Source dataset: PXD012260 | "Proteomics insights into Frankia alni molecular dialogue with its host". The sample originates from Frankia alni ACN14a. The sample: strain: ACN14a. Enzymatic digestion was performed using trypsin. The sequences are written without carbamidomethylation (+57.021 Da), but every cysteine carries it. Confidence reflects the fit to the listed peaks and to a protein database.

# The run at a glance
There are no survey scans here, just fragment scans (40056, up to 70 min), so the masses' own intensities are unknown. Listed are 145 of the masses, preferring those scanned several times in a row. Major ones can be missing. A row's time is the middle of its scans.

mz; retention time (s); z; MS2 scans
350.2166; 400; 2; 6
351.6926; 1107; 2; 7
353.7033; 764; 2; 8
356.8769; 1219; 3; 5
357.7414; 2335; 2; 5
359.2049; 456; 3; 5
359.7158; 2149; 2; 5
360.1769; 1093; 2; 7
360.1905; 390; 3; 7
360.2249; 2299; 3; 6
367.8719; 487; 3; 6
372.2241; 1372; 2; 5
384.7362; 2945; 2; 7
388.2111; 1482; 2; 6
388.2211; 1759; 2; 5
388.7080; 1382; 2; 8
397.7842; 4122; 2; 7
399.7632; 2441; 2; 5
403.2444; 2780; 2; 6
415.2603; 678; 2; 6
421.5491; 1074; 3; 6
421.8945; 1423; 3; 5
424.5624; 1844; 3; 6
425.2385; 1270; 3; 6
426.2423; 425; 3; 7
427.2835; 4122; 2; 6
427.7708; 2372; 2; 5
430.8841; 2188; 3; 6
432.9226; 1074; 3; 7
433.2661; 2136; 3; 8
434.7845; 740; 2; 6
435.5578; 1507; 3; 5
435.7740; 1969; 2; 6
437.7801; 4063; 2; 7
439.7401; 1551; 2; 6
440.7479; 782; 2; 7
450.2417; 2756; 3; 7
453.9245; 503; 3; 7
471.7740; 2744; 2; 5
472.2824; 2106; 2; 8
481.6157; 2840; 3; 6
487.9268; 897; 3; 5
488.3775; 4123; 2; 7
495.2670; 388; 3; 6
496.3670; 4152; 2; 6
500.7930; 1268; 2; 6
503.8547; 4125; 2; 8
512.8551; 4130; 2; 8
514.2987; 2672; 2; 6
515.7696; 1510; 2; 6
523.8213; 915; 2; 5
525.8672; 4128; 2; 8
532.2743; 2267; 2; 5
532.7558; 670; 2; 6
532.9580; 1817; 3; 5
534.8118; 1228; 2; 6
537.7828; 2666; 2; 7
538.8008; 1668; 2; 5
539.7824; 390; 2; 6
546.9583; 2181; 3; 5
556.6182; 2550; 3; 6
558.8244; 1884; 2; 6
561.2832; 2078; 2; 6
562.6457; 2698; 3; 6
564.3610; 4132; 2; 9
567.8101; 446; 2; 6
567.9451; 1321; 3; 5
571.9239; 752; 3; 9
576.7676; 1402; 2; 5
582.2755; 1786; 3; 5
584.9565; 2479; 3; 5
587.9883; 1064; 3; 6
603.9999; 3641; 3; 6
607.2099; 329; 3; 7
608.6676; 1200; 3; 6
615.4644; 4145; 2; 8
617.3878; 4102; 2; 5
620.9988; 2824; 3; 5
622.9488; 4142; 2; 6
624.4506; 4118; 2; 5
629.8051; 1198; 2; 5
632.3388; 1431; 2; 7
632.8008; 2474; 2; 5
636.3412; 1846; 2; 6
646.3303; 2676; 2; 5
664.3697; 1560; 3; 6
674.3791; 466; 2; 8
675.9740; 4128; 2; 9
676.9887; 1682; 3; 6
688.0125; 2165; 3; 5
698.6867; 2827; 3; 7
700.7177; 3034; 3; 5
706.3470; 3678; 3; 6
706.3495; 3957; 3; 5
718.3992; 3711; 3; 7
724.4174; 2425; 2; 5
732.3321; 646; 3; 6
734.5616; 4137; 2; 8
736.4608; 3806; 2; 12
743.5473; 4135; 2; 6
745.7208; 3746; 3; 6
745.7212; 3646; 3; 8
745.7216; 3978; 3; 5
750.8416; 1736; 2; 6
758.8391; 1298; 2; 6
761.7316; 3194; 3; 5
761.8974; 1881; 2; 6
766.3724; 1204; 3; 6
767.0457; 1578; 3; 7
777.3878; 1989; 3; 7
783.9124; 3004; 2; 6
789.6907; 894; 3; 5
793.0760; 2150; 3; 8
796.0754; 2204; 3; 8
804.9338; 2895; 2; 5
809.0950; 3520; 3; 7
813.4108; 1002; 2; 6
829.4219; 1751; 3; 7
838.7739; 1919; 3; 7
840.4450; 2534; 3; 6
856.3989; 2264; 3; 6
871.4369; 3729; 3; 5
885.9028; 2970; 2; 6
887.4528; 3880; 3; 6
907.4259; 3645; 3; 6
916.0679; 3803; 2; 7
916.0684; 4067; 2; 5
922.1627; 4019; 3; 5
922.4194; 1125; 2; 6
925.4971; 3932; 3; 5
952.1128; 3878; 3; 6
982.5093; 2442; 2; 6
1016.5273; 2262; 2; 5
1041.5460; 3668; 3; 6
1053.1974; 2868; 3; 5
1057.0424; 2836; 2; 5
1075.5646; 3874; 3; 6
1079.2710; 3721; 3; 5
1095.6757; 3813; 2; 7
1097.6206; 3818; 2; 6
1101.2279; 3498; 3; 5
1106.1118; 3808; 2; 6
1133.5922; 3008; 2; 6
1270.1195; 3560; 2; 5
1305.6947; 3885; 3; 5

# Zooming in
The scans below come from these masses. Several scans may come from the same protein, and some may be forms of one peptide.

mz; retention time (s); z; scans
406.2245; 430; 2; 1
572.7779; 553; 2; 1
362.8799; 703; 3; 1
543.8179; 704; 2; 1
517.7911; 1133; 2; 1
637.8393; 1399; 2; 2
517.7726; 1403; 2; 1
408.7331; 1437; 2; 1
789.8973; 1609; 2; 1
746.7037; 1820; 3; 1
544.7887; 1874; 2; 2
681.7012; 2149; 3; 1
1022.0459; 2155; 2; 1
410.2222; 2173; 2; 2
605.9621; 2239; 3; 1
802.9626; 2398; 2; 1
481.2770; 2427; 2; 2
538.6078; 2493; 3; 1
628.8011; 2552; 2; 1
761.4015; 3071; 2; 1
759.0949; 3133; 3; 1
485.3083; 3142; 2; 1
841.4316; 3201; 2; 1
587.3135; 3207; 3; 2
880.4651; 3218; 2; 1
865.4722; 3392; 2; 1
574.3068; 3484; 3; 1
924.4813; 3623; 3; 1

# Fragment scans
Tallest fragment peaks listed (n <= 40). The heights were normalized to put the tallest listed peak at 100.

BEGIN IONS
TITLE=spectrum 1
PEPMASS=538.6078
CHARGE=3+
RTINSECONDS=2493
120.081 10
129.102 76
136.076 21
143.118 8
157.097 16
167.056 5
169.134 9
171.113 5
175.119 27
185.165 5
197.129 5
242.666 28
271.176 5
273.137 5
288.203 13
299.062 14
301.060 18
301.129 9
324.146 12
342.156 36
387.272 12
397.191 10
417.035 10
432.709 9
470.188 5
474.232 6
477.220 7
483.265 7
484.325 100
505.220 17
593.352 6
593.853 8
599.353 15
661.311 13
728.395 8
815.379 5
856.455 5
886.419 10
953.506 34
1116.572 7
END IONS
Peptide: GVGFHYPGAEDPVLR, probability 99%
From: ABC Phosphate-transporting ATPase (FRAAL0788, Q0RSK5)
Fragment ions:
y1: 175.12
y2: 288.20
y3: 387.27
y4: 484.33
y4^2+: 242.67
y5: 599.35
y6: 728.40
y8: 856.46
y9: 953.51
y10: 1116.57
b2: 157.10
b6: 661.31
b8: 815.38
b9: 886.42
y2-NH3: 271.18
a2: 129.10
int. PV-CO: 169.13
int. PV: 197.13
int. HY-CO: 273.14
int. HY: 301.13
int. GFH: 342.16
int. PGAED: 470.19
int. GFHY: 505.22
imm(F): 120.08
imm(Y): 136.08

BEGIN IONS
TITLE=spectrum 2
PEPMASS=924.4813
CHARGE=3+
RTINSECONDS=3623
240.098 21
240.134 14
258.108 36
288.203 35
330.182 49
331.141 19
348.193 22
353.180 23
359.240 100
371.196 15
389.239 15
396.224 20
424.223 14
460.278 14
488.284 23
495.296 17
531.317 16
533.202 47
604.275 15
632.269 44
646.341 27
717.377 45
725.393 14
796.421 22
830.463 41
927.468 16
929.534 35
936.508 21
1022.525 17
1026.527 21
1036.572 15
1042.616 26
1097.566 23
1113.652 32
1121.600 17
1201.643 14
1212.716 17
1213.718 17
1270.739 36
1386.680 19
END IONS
Peptide: SDVCAVPAAGVVTEAMVALVLADAALEK selected as M+1, probability 90%
From: Chorismate synthase (aroC, Q0RF70)
Fragment ions:
y3: 389.24
y4: 460.28
y5: 531.32
y6: 646.34
y7: 717.38
y8: 830.46
y9: 929.53
y10: 1042.62
y11: 1113.65
y12: 1212.72
b5: 533.20
b6: 632.27
a6: 604.28
int. PAA: 240.13
int. ADA: 258.11
int. VCA: 331.14
int. LADA: 371.20
int. PAAGV: 396.22
int. PAAGVV: 495.30
y12 M+1: 1213.72

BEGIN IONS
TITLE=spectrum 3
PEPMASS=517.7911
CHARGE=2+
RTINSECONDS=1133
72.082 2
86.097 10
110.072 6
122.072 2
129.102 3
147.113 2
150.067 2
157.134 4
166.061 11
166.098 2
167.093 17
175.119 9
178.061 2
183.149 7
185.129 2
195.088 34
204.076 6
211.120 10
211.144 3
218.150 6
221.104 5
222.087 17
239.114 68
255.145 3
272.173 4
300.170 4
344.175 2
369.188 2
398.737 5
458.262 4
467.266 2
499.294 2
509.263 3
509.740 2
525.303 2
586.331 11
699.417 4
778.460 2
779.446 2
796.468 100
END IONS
Peptide: THPISINPR, probability 99%
From: Uncharacterized protein (FRAAL6236, Q0RCG5)
Fragment ions:
y1: 175.12
y2: 272.17
y4: 499.29
y5: 586.33
y6: 699.42
y7: 796.47
y7^2+: 398.74
y8^2+: 467.27
b2: 239.11
y2-NH3: 255.15
y3-NH3: 369.19
y7-H2O: 778.46
y7-NH3: 779.45
y8-H2O^2+: 458.26
b2-H2O: 221.10
a2: 211.12
int. PI-CO: 183.15
int. PI: 211.14
int. PISIN: 525.30
imm(L/I): 86.10
imm(H): 110.07

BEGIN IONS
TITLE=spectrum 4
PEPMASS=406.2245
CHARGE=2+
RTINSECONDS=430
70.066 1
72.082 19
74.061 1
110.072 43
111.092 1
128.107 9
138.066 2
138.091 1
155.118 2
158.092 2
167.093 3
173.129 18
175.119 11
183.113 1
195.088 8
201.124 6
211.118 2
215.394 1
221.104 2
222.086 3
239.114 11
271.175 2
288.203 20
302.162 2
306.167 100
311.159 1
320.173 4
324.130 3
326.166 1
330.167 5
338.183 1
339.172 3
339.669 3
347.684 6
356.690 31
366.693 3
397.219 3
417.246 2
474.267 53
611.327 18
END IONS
Peptide: VTHGELR, probability 99%
From: dITP/XTP pyrophosphatase (FRAAL1502, Q0RQL6)
Fragment ions:
y1: 175.12
y2: 288.20
y3: 417.25
y4: 474.27
y5: 611.33
y5^2+: 306.17
y6^2+: 356.69
b2: 201.12
b3: 338.18
y1-NH3: 158.09
y2-NH3: 271.18
y6-H2O^2+: 347.68
b2-H2O: 183.11
b3-H2O: 320.17
a2: 173.13
prec-H2O^2+: 397.22
int. HG-CO: 167.09
int. HG: 195.09
int. TH-CO: 211.12
int. TH-H2O: 221.10
int. TH: 239.11
int. HGE: 324.13
imm(V): 72.08
imm(T): 74.06
imm(H): 110.07

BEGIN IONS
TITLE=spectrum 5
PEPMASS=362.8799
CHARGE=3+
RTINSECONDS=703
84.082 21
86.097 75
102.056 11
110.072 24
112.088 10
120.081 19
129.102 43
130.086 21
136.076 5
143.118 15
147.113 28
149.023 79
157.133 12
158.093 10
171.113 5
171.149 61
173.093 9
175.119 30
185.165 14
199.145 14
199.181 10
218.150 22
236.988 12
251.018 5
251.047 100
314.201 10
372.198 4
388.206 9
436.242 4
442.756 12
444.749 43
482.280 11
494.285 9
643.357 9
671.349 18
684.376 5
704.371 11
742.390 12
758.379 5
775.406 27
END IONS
Peptide: VVLASRNEAK, probability 99%
From: dITP/XTP pyrophosphatase (FRAAL1502, Q0RQL6)
Fragment ions:
y1: 147.11
y2: 218.15
y6: 704.37
y7: 775.41
y7^2+: 388.21
y8^2+: 444.75
y9^2+: 494.29
b2: 199.15
y1-H2O: 129.10
y1-NH3: 130.09
y7-NH3: 758.38
y8-NH3^2+: 436.24
a2: 171.15
imm(K-NH3): 84.08
imm(L/I): 86.10
imm(E): 102.06
imm(R-NH3): 112.09

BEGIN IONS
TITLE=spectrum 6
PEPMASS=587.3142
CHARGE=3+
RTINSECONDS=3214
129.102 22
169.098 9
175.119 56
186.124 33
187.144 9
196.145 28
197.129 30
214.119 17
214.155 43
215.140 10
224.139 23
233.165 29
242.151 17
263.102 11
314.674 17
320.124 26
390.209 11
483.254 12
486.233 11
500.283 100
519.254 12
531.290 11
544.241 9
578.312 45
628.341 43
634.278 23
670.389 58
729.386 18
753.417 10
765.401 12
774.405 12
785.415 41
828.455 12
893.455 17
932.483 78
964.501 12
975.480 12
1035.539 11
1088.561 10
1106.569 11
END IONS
Peptide: GAAFVCAAALVTPAGVER, probability 90%
From: dITP/XTP pyrophosphatase (FRAAL1502, Q0RQL6)
Fragment ions:
y1: 175.12
y5: 531.29
y6: 628.34
y6^2+: 314.67
y7: 729.39
y8: 828.46
int. AAA: 214.12
Probably co-isolated: FLPDKAIDLIDEAGSR (3+), giving y4 390.21, y5 519.25, y6 634.28, y9 975.48, y10 1088.56

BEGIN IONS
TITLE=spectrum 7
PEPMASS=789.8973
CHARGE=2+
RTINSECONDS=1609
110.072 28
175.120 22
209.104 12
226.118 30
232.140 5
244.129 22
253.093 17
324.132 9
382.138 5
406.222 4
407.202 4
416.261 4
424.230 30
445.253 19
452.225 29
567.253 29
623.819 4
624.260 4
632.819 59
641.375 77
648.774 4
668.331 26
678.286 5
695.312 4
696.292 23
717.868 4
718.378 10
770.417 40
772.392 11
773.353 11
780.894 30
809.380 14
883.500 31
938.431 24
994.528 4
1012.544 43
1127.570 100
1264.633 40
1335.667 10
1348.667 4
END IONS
Peptide: GSVAHDEIEPVGGVGR, probability 99%
From: Chorismate synthase (aroC, Q0RF70)
Fragment ions:
y1: 175.12
y2: 232.14
y5: 445.25
y7: 641.38
y8: 770.42
y9: 883.50
y10: 1012.54
y11: 1127.57
y12: 1264.63
y12^2+: 632.82
y13: 1335.67
y13^2+: 668.33
y14^2+: 717.87
b3: 244.13
b5: 452.23
b6: 567.25
b7: 696.29
b8: 809.38
b9: 938.43
y10-H2O: 994.53
y12-H2O^2+: 623.82
b3-H2O: 226.12
b7-H2O: 678.29
a5: 424.23
prec-H2O^2+: 780.89
int. AH: 209.10
int. HD: 253.09
int. AHD: 324.13
int. HDE: 382.14
imm(H): 110.07

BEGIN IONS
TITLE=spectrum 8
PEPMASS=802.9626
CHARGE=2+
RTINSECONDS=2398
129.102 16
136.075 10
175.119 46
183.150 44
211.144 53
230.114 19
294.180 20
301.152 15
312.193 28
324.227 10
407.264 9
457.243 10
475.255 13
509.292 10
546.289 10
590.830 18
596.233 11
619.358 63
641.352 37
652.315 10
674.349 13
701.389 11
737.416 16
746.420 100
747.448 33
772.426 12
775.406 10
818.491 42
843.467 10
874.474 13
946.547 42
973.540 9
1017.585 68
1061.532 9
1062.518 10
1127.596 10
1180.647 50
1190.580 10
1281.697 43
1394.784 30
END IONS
Peptide: IPLTYAQAKPYLAR, probability 99%
From: Uncharacterized protein (FRAAL6236, Q0RCG5)
Fragment ions:
y1: 175.12
y5: 619.36
y6: 747.45
y7: 818.49
y8: 946.55
y9: 1017.59
y9^2+: 509.29
y10: 1180.65
y10^2+: 590.83
y11: 1281.70
y11^2+: 641.35
y12: 1394.78
y13^2+: 746.42
b2: 211.14
b3: 324.23
y13-H2O^2+: 737.42
b4-H2O: 407.26
a2: 183.15
int. PLT-H2O: 294.18
int. PLT: 312.19
int. PLTY: 475.26
int. PLTYA: 546.29
int. PLTYAQ: 674.35
imm(Y): 136.08

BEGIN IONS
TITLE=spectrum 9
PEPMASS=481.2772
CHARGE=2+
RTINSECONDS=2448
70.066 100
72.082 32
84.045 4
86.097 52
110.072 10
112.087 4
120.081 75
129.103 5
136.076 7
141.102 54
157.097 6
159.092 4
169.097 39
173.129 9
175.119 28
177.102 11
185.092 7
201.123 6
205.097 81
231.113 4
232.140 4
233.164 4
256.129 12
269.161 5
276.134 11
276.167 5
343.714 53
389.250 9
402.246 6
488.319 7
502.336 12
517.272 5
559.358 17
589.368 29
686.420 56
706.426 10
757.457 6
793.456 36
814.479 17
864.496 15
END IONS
Peptide: FGAPSLITR, probability 99%
From: ABC Phosphate-transporting ATPase (FRAAL0788, Q0RSK5)
Fragment ions:
y1: 175.12
y2: 276.17
y3: 389.25
y4: 502.34
y5: 589.37
y6: 686.42
y6^2+: 343.71
y7: 757.46
y8: 814.48
b2: 205.10
b3: 276.13
a2: 177.10
int. AP-CO: 141.10
int. PS-CO: 157.10
int. AP: 169.10
int. SL-CO: 173.13
int. PS: 185.09
int. SL: 201.12
int. APS: 256.13
imm(P): 70.07
imm(L/I): 86.10
imm(R-NH3): 112.09
imm(F): 120.08

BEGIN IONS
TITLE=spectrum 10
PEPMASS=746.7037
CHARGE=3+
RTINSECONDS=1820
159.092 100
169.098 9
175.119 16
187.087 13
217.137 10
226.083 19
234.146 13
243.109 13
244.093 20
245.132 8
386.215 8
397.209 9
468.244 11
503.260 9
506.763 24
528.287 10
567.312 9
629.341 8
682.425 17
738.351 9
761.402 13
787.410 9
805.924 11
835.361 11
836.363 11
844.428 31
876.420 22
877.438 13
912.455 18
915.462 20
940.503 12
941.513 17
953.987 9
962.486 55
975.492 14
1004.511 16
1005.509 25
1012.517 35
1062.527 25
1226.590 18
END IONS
Peptide: GAWPTDGRGGTVAPAGGTTAAGPGR, probability 90%
From: Transglycosylase SLT domain-containing protein (FRAAL0495, Q0RTD1)
Fragment ions:
y1: 175.12
y4: 386.22
y6: 528.29
y7: 629.34
y9: 787.41
y10: 844.43
y11: 915.46
y12: 1012.52
y12^2+: 506.76
y19^2+: 805.92
y22^2+: 962.49
b13: 1226.59
int. AP: 169.10
imm(W): 159.09
Probably co-isolated: ENWSVDGHVAYSK (2+), giving y2 234.15, b2 244.09, y3 397.21, y4 468.24, y5 567.31, y8 876.42, y9 975.49, y10 1062.53

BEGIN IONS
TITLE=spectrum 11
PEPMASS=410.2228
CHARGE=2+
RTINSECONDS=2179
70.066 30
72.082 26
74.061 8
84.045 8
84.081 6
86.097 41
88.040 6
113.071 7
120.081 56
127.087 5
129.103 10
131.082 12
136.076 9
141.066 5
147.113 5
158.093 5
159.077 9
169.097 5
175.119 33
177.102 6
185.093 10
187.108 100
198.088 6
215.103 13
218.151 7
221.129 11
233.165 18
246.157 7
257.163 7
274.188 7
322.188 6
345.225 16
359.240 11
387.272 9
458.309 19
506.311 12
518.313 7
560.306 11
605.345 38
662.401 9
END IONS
Peptide: DVSMIVR, probability 99%
From: Uncharacterized protein (FRAAL6236, Q0RCG5)
Fragment ions:
y1: 175.12
y2: 274.19
y3: 387.27
y4: 518.31
y5: 605.35
b2: 215.10
y1-NH3: 158.09
y2-NH3: 257.16
a1: 88.04
a2: 187.11
imm(V): 72.08
imm(L/I): 86.10

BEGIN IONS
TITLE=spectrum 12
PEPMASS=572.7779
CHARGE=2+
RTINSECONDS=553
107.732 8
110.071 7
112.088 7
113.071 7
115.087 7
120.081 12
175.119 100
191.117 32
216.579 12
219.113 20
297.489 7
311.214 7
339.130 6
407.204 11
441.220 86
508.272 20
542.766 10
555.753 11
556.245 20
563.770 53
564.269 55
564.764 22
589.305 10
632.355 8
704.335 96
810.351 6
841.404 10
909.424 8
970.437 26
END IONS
Peptide: AFVRDDHER, probability 99%
From: ABC Phosphate-transporting ATPase (FRAAL0788, Q0RSK5)
Fragment ions:
y1: 175.12
y3: 441.22
y4: 556.25
b2: 219.11
b5: 589.31
b6: 704.34
b8: 970.44
y6-NH3: 810.35
y7-NH3: 909.42
a2: 191.12
prec-H2O^2+: 563.77
prec-NH3^2+: 564.27
imm(H): 110.07
imm(R-NH3): 112.09
imm(F): 120.08

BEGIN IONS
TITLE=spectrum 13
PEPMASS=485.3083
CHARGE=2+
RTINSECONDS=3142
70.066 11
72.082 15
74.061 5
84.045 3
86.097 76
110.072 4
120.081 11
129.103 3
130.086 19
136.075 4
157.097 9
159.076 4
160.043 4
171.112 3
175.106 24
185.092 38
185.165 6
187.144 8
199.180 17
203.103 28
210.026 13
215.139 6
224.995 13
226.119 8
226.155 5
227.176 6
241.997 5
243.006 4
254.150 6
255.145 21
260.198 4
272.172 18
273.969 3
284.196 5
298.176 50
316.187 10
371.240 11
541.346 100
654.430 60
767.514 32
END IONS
Peptide: TTLLGLVPR, probability 99%
From: ABC Phosphate-transporting ATPase (FRAAL0788, Q0RSK5)
Fragment ions:
y2: 272.17
y3: 371.24
y5: 541.35
y6: 654.43
y7: 767.51
b2: 203.10
b3: 316.19
y2-NH3: 255.15
b2-H2O: 185.09
b3-H2O: 298.18
a1: 74.06
a2: 175.11
int. LG: 171.11
int. TL-CO: 187.14
int. LL-CO: 199.18
int. TL: 215.14
int. LL: 227.18
int. LLG: 284.20
imm(P): 70.07
imm(V): 72.08
imm(L/I): 86.10

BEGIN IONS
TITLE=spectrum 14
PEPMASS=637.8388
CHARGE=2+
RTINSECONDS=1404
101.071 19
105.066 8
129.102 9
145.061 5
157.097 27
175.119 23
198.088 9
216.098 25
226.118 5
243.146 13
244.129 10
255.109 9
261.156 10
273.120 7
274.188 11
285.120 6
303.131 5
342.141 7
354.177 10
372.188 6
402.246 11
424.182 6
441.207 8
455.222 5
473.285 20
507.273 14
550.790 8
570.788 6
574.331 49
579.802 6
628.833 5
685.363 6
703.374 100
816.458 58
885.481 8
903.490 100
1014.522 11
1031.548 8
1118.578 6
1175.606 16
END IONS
Peptide: VGSQSIETAQVR, probability 99%
From: Uncharacterized protein (FRAAL6236, Q0RCG5)
Fragment ions:
y1: 175.12
y2: 274.19
y3: 402.25
y4: 473.29
y5: 574.33
y6: 703.37
y7: 816.46
y8: 903.49
y9: 1031.55
y10: 1118.58
y11: 1175.61
b2: 157.10
b3: 244.13
b4: 372.19
y6-H2O: 685.36
y8-H2O: 885.48
y9-NH3: 1014.52
y9-H2O^2+: 507.27
y10-H2O^2+: 550.79
b3-H2O: 226.12
b4-H2O: 354.18
b5-H2O: 441.21
a2: 129.10
prec-H2O^2+: 628.83
int. GS: 145.06
int. SQ-H2O: 198.09
int. SQ: 216.10
int. GSQ-H2O: 255.11
int. GSQ: 273.12
int. SQS-H2O: 285.12
int. SQS: 303.13
imm(Q): 101.07

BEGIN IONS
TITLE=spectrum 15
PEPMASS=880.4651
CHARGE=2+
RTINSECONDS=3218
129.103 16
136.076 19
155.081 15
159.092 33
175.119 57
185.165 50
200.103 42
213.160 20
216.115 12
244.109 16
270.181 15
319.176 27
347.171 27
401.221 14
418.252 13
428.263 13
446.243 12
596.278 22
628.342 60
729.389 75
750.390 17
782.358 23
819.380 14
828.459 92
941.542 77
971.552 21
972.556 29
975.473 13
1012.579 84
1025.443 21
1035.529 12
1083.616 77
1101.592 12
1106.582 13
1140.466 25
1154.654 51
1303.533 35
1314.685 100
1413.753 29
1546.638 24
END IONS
The same neutral mass as scan 6, at another charge and at about the same time. Recurring here: scan 6's y1, y6, y7 and y8.
Peptide: GAAFVCAAALVTPAGVER, probability 99%
From: dITP/XTP pyrophosphatase (FRAAL1502, Q0RQL6)
Fragment ions:
y1: 175.12
y6: 628.34
y7: 729.39
y8: 828.46
y9: 941.54
y10: 1012.58
y11: 1083.62
y12: 1154.65
y13: 1314.69
y14: 1413.75
b3: 200.10
b4: 347.17
b5: 446.24
b9: 819.38
a4: 319.18
Probably co-isolated: IVGWYDNEWGYSNR (2+), giving b2 213.16, b3 270.18, y5 596.28, y6 782.36, y8 1025.44, y9 1140.47, y10 1303.53, y12 1546.64

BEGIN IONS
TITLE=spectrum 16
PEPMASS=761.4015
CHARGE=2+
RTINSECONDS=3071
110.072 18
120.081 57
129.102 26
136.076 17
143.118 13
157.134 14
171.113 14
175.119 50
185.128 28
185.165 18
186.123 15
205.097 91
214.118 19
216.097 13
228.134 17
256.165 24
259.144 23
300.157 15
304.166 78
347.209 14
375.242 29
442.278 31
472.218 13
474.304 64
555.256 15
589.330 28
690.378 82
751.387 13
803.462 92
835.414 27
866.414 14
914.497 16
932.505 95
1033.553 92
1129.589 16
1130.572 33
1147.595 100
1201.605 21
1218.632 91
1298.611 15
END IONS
Peptide: FGVANTELTDVSLR, probability 99%
From: ABC Phosphate-transporting ATPase (FRAAL0788, Q0RSK5)
Fragment ions:
y1: 175.12
y4: 474.30
y5: 589.33
y6: 690.38
y7: 803.46
y8: 932.51
y9: 1033.55
y10: 1147.60
y11: 1218.63
b2: 205.10
b3: 304.17
y8-H2O: 914.50
y10-H2O: 1129.59
y10-NH3: 1130.57
y11-NH3: 1201.61
b5-NH3: 472.22
int. VA-CO: 143.12
int. VA: 171.11
int. NT: 216.10
int. GVA: 228.13
imm(F): 120.08
Probably co-isolated: LAAALEEDAVGFEVDGHDPVAR (3+), giving b2 185.13, b3 256.17, y4 442.28, y7 751.39, y8 866.41, y12 1298.61

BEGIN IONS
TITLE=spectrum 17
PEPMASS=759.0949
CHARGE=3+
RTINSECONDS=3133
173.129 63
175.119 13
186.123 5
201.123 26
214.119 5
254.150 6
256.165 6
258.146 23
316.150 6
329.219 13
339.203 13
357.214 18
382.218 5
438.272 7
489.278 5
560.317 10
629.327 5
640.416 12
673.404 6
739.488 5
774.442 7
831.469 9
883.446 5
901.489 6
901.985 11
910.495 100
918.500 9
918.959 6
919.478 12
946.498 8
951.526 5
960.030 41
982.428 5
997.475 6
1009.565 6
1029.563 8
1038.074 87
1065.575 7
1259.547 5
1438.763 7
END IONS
Peptide: TVGVVPQRPYLFSGTIASNLR, probability 90%
From: ABC Phosphate-transporting ATPase (FRAAL0788, Q0RSK5)
Fragment ions:
y1: 175.12
y4: 489.28
y5: 560.32
y6: 673.40
y7: 774.44
y8: 831.47
y9: 918.50
y10: 1065.58
y13: 1438.76
y16^2+: 910.50
y17^2+: 960.03
y18^2+: 1009.57
y19^2+: 1038.07
b2: 201.12
b3: 258.15
b4: 357.21
y16-NH3^2+: 901.99
y19-NH3^2+: 1029.56
b4-H2O: 339.20
b5-H2O: 438.27
a2: 173.13
a4: 329.22
int. VGV: 256.17
int. PQR: 382.22

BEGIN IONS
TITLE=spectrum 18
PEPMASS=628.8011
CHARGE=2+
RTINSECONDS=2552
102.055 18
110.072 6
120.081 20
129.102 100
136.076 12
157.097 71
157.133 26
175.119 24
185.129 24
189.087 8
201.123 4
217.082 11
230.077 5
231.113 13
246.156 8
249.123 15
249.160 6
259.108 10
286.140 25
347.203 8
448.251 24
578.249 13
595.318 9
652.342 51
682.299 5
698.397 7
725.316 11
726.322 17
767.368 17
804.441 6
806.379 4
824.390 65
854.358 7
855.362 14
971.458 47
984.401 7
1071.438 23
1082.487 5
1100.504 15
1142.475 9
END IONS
Peptide: GVEFGDGFTTAR, probability 99%
From: Chorismate synthase (aroC, Q0RF70)
Fragment ions:
y1: 175.12
y2: 246.16
y3: 347.20
y4: 448.25
y5: 595.32
y6: 652.34
y7: 767.37
y8: 824.39
y9: 971.46
y10: 1100.50
b2: 157.10
b3: 286.14
b11: 1082.49
y8-H2O: 806.38
a2: 129.10
int. GDG: 230.08
int. FT-H2O: 231.11
int. FT: 249.12
imm(E): 102.06
imm(F): 120.08

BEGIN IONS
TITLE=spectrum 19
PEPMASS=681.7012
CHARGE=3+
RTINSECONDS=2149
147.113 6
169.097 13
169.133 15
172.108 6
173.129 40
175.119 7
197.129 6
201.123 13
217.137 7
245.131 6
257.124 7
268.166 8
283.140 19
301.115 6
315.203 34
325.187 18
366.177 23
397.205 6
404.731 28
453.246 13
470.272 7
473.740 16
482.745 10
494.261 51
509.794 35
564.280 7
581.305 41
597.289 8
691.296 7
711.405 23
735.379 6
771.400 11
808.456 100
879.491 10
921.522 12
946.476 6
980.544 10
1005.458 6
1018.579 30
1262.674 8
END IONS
Peptide: TVPVQQQPGQTAPPALDPAK, probability 90%
From: Uncharacterized protein (FRAAL6236, Q0RCG5)
Fragment ions:
y1: 147.11
y3: 315.20
y7: 711.41
y8: 808.46
y8^2+: 404.73
y9: 879.49
y10: 980.54
y13: 1262.67
b2: 201.12
a2: 173.13
int. QPG: 283.14
int. PVQ: 325.19
int. PALD: 397.21
int. PVQQ: 453.25
int. PPALD: 494.26
int. PVQQQ: 581.31

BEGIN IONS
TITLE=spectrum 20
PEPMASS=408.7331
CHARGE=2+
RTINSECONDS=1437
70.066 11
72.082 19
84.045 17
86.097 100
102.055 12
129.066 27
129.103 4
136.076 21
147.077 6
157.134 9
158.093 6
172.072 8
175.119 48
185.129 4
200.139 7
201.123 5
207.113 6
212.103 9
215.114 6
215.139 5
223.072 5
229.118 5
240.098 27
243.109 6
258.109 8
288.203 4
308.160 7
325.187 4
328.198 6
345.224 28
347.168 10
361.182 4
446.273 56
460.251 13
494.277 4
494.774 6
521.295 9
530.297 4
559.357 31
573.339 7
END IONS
Peptide: EQITGLR, probability 95%
From: ABC Phosphate-transporting ATPase (FRAAL0788, Q0RSK5)
Fragment ions:
y1: 175.12
y2: 288.20
y3: 345.22
y4: 446.27
y5: 559.36
b2: 258.11
y1-NH3: 158.09
y3-NH3: 328.20
b2-H2O: 240.10
a1: 102.06
int. IT: 215.14
imm(E-H2O): 84.05
imm(L/I): 86.10

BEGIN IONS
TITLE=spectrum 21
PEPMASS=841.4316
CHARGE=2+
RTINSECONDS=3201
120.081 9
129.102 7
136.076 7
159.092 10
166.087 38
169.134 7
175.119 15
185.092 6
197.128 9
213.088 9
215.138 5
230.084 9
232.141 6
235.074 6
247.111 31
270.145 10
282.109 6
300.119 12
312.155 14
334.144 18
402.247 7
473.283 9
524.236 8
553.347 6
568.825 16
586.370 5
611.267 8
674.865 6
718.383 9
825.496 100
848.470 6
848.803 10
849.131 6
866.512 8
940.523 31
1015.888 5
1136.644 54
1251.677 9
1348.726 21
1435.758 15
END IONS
Peptide: VM(ox)SPDPVDPAALAGLGR, probability 99%
From: Chorismate synthase (aroC, Q0RF70)
Fragment ions:
y1: 175.12
y2: 232.14
y4: 402.25
y5: 473.28
y6: 586.37
y9: 825.50
y10: 940.52
y12: 1136.64
y12^2+: 568.83
y13: 1251.68
y14: 1348.73
y14^2+: 674.87
y15: 1435.76
y15^2+: 718.38
b2: 247.11
b3: 334.14
b3-CH4SO: 270.15
int. PV-CO: 169.13
int. SP: 185.09
int. PV: 197.13
int. PD: 213.09
int. M(ox)S: 235.07
int. SPD-H2O: 282.11
int. SPD: 300.12
int. DPV: 312.16
int. PDPVD: 524.24

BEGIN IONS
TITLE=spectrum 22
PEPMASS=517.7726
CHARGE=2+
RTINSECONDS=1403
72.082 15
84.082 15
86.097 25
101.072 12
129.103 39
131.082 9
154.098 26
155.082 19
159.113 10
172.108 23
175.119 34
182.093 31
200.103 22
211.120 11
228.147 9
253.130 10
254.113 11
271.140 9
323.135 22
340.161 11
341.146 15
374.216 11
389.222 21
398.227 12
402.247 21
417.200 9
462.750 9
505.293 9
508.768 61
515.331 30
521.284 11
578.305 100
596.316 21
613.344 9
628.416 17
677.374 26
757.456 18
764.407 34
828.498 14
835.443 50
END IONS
Peptide: QAASVGFAQR, probability 99%
From: Uncharacterized protein (FRAAL6236, Q0RCG5)
Fragment ions:
y1: 175.12
y3: 374.22
y4: 521.28
y5: 578.31
y6: 677.37
y7: 764.41
y8: 835.44
b2: 200.10
b3: 271.14
b2-H2O: 182.09
b3-H2O: 253.13
b3-NH3: 254.11
b4-H2O: 340.16
b4-NH3: 341.15
a1: 101.07
a2: 172.11
prec-H2O^2+: 508.77
imm(V): 72.08
Probably co-isolated: ARPAAEKAEIIAGVR (3+), giving b2 228.15, y4 402.25, y5 515.33, b6 596.32, y6 628.42, y7 757.46, y8 828.50

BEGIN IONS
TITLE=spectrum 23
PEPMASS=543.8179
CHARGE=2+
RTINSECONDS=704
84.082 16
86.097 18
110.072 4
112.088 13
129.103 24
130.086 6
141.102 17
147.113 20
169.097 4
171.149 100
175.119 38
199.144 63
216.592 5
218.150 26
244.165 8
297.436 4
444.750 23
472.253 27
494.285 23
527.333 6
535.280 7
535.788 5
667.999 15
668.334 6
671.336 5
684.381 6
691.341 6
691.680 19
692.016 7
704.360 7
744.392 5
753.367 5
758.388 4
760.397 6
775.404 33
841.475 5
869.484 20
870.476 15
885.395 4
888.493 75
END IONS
The same neutral mass as scan 5, at another charge and at about the same time. Shared peaks include scan 5's b2, y1, y2, y6, y7, y8^2+ and y9^2+.
Peptide: VVLASRNEAK, probability 99%
From: dITP/XTP pyrophosphatase (FRAAL1502, Q0RQL6)
Fragment ions:
y1: 147.11
y2: 218.15
y6: 704.36
y7: 775.40
y8: 888.49
y8^2+: 444.75
y9^2+: 494.29
b2: 199.14
b8: 869.48
y1-H2O: 129.10
y1-NH3: 130.09
y7-NH3: 758.39
y8-H2O: 870.48
a2: 171.15
imm(K-NH3): 84.08
imm(L/I): 86.10
imm(R-NH3): 112.09

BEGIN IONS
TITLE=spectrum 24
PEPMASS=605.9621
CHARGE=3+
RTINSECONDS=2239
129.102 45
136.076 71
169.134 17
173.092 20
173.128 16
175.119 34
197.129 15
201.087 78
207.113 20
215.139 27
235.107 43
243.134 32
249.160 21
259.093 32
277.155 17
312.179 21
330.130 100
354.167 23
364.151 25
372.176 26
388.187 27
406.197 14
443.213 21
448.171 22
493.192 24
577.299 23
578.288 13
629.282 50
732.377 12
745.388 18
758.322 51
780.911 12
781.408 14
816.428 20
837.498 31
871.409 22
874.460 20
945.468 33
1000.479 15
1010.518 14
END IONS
Peptide: KFSDVPAAEIEGMEHR, probability 99%
From: DSBA-like thioredoxin domain-containing protein (FRAAL3712, Q0RJF7)
Fragment ions:
y1: 175.12
y2: 312.18
y5: 629.28
y6: 758.32
y7: 871.41
b5: 577.30
b7: 745.39
b8: 816.43
b9: 945.47
int. EIE-H2O: 354.17
int. EIE: 372.18
int. AEIE: 443.21

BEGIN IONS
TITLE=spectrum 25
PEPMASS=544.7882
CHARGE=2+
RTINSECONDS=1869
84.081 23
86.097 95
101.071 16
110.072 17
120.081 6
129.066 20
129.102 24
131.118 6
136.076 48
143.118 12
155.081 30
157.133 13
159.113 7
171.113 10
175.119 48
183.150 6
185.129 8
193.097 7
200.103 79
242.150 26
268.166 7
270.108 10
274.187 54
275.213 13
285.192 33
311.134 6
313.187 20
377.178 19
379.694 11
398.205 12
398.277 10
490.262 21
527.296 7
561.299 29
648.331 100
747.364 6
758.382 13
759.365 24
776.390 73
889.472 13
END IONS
Peptide: AGALQSALSDR, probability 99%
From: Uncharacterized protein (FRAAL6236, Q0RCG5)
Fragment ions:
y1: 175.12
y3: 377.18
y4: 490.26
y5: 561.30
y6: 648.33
y7: 776.39
y8: 889.47
b2: 129.07
b3: 200.10
b4: 313.19
y7-H2O: 758.38
y7-NH3: 759.37
y7-H2O^2+: 379.69
a2: 101.07
a4: 285.19
int. AL-CO: 157.13
int. AL: 185.13
int. LQ: 242.15
imm(L/I): 86.10

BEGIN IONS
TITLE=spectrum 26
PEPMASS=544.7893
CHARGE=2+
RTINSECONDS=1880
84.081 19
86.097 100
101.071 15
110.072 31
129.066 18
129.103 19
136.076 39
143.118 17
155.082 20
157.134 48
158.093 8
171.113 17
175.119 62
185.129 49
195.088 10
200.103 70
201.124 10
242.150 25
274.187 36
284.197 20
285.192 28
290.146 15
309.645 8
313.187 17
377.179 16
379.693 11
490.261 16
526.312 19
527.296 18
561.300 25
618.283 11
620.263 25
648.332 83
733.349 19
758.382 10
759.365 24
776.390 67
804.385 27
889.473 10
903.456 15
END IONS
The same precursor as scan 25 and at about the same time. The peaks in common include scan 25's b4, y1, y3, y4, y5, y6, y7 and y8.
Peptide: AGALQSALSDR, probability 99%
From: Uncharacterized protein (FRAAL6236, Q0RCG5)
Fragment ions:
y1: 175.12
y2: 290.15
y3: 377.18
y4: 490.26
y5: 561.30
y6: 648.33
y7: 776.39
y8: 889.47
b2: 129.07
b3: 200.10
b4: 313.19
y1-NH3: 158.09
y7-H2O: 758.38
y7-NH3: 759.37
y7-H2O^2+: 379.69
a2: 101.07
a4: 285.19
int. AL-CO: 157.13
int. AL: 185.13
int. LS: 201.12
int. LQ: 242.15
imm(L/I): 86.10

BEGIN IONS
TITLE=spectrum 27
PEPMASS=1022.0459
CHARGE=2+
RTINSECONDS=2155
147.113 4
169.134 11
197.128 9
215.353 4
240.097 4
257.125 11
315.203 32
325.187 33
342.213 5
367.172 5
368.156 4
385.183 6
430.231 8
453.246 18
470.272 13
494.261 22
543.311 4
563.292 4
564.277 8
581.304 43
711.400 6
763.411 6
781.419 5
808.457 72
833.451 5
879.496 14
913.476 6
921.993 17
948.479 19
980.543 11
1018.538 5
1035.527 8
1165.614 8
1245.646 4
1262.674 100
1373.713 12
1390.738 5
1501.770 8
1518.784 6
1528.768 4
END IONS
Same neutral mass as scan 19, at another charge and at about the same time. Shared peaks include scan 19's y1, y3, y7, y8, y9, y10 and y13.
Peptide: TVPVQQQPGQTAPPALDPAK, probability 99%
From: Uncharacterized protein (FRAAL6236, Q0RCG5)
Fragment ions:
y1: 147.11
y3: 315.20
y4: 430.23
y5: 543.31
y7: 711.40
y8: 808.46
y9: 879.50
y10: 980.54
y12: 1165.61
y13: 1262.67
y14: 1390.74
y15: 1518.78
y18^2+: 921.99
b7: 781.42
y13-NH3: 1245.65
y14-NH3: 1373.71
y15-NH3: 1501.77
y18-NH3^2+: 913.48
b7-H2O: 763.41
int. VP-CO: 169.13
int. VP: 197.13
int. QQ: 257.13
int. PVQ: 325.19
int. QQQ: 385.18
int. PVQQ: 453.25
int. PPALD: 494.26
int. PVQQQ: 581.30

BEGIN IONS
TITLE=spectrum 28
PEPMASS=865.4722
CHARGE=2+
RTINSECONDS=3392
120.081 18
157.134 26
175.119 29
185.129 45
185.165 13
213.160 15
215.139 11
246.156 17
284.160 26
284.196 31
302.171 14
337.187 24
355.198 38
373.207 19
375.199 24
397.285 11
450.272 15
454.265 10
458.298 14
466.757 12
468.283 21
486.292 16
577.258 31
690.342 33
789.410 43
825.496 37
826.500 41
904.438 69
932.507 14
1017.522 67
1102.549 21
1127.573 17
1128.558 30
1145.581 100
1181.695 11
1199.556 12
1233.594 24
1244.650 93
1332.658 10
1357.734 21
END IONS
Peptide: ALSTLVQLDVLSDEAR, probability 99%
From: Uncharacterized protein (FRAAL6236, Q0RCG5)
Fragment ions:
y1: 175.12
y2: 246.16
y3: 375.20
y5: 577.26
y6: 690.34
y7: 789.41
y8: 904.44
y9: 1017.52
y10: 1145.58
y11: 1244.65
y12: 1357.73
b2: 185.13
b4: 373.21
b5: 486.29
b8: 826.50
y10-H2O: 1127.57
y10-NH3: 1128.56
b4-H2O: 355.20
b5-H2O: 468.28
a2: 157.13
a5: 458.30
int. LV-CO: 185.17
int. LV: 213.16
int. TL: 215.14
int. LST-H2O: 284.16
int. LST: 302.17
Probably co-isolated: LAVLVMGTNDLANELR (2+), giving b3 284.20, y10 1102.55, y11 1233.59, y12 1332.66

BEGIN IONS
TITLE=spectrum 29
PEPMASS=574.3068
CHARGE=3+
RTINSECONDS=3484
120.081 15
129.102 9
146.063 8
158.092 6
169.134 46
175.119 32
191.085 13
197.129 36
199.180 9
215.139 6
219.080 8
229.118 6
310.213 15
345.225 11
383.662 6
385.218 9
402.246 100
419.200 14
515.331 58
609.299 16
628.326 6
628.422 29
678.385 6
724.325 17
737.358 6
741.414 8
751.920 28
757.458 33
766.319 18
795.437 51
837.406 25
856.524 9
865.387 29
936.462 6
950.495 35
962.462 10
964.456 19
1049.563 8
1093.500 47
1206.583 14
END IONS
Peptide: MSFERDVVELLGGLR, probability 99%
From: Chorismate synthase (aroC, Q0RF70)
Fragment ions:
y1: 175.12
y3: 345.23
y4: 402.25
y5: 515.33
y7: 757.46
y8: 856.52
y12^2+: 678.39
y13^2+: 751.92
y14^2+: 795.44
b2: 219.08
b6: 766.32
b6^2+: 383.66
b7: 865.39
b8: 964.46
b9: 1093.50
b10: 1206.58
y1-NH3: 158.09
y4-NH3: 385.22
a2: 191.09
a8: 936.46
int. VE: 229.12
imm(F): 120.08

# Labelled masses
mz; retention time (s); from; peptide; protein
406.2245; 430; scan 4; VTHGELR; FRAAL1502
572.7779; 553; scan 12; AFVRDDHER; ABC Phosphate-transporting ATPase (Q0RSK5)
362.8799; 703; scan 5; VVLASRNEAK; FRAAL1502
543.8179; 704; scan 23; VVLASRNEAK; FRAAL1502
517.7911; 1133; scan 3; THPISINPR; Uncharacterized protein (Q0RCG5)
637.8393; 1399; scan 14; VGSQSIETAQVR; Uncharacterized protein (Q0RCG5)
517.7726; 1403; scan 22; QAASVGFAQR; Uncharacterized protein (Q0RCG5)
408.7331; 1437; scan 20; EQITGLR; ABC Phosphate-transporting ATPase (Q0RSK5)
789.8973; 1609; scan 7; GSVAHDEIEPVGGVGR; aroC
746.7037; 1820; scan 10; GAWPTDGRGGTVAPAGGTTAAGPGR; Transglycosylase SLT domain-containing protein (Q0RTD1)
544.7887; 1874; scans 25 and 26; AGALQSALSDR; Uncharacterized protein (Q0RCG5)
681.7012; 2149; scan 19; TVPVQQQPGQTAPPALDPAK; Uncharacterized protein (Q0RCG5)
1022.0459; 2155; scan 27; TVPVQQQPGQTAPPALDPAK; Uncharacterized protein (Q0RCG5)
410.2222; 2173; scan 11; DVSMIVR; Uncharacterized protein (Q0RCG5)
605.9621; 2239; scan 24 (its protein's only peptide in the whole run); KFSDVPAAEIEGMEHR; DSBA-like thioredoxin domain-containing protein (Q0RJF7) (rests on one peptide)
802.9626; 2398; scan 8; IPLTYAQAKPYLAR; Uncharacterized protein (Q0RCG5)
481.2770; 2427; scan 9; FGAPSLITR; ABC Phosphate-transporting ATPase (Q0RSK5)
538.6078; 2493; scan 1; GVGFHYPGAEDPVLR; ABC Phosphate-transporting ATPase (Q0RSK5)
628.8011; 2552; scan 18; GVEFGDGFTTAR; aroC
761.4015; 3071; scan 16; FGVANTELTDVSLR; ABC Phosphate-transporting ATPase (Q0RSK5)
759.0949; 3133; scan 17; TVGVVPQRPYLFSGTIASNLR; ABC Phosphate-transporting ATPase (Q0RSK5)
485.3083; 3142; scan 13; TTLLGLVPR; ABC Phosphate-transporting ATPase (Q0RSK5)
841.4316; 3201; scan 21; VM(ox)SPDPVDPAALAGLGR; aroC
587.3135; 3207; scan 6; GAAFVCAAALVTPAGVER; FRAAL1502
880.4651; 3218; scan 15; GAAFVCAAALVTPAGVER; FRAAL1502
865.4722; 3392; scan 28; ALSTLVQLDVLSDEAR; Uncharacterized protein (Q0RCG5)
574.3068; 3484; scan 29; MSFERDVVELLGGLR; aroC
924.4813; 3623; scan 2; SDVCAVPAAGVVTEAMVALVLADAALEK selected as M+1; aroC

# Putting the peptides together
- Scans 1, 9, 12, 13, 16, 17 and 20: 7 peptides of ABC Phosphate-transporting ATPase (FRAAL0788, Q0RSK5). These scans cover residues 109-117, 199-205, 209-217, 220-233, 338-352, 375-383 and 410-430 of its 577 residues.
- Scans 2, 7, 18, 21 and 29: 5 peptides of Chorismate synthase (aroC, Q0RF70). These scans cover residues 50-64, 88-104, 259-270, 273-288 and 344-371 of its 394 residues.
- Scans 3, 8, 11, 14, 19, 22, 25, 26, 27 and 28: 8 peptides of Uncharacterized protein (FRAAL6236, Q0RCG5). These scans cover residues 20-31, 43-62, 67-82, 114-141, 167-180 and 201-209 of its 247 residues.
- Scans 4, 5, 6, 15 and 23: 3 peptides of dITP/XTP pyrophosphatase (FRAAL1502, Q0RQL6). These scans cover residues 3-12 and 119-143 of its 202 residues.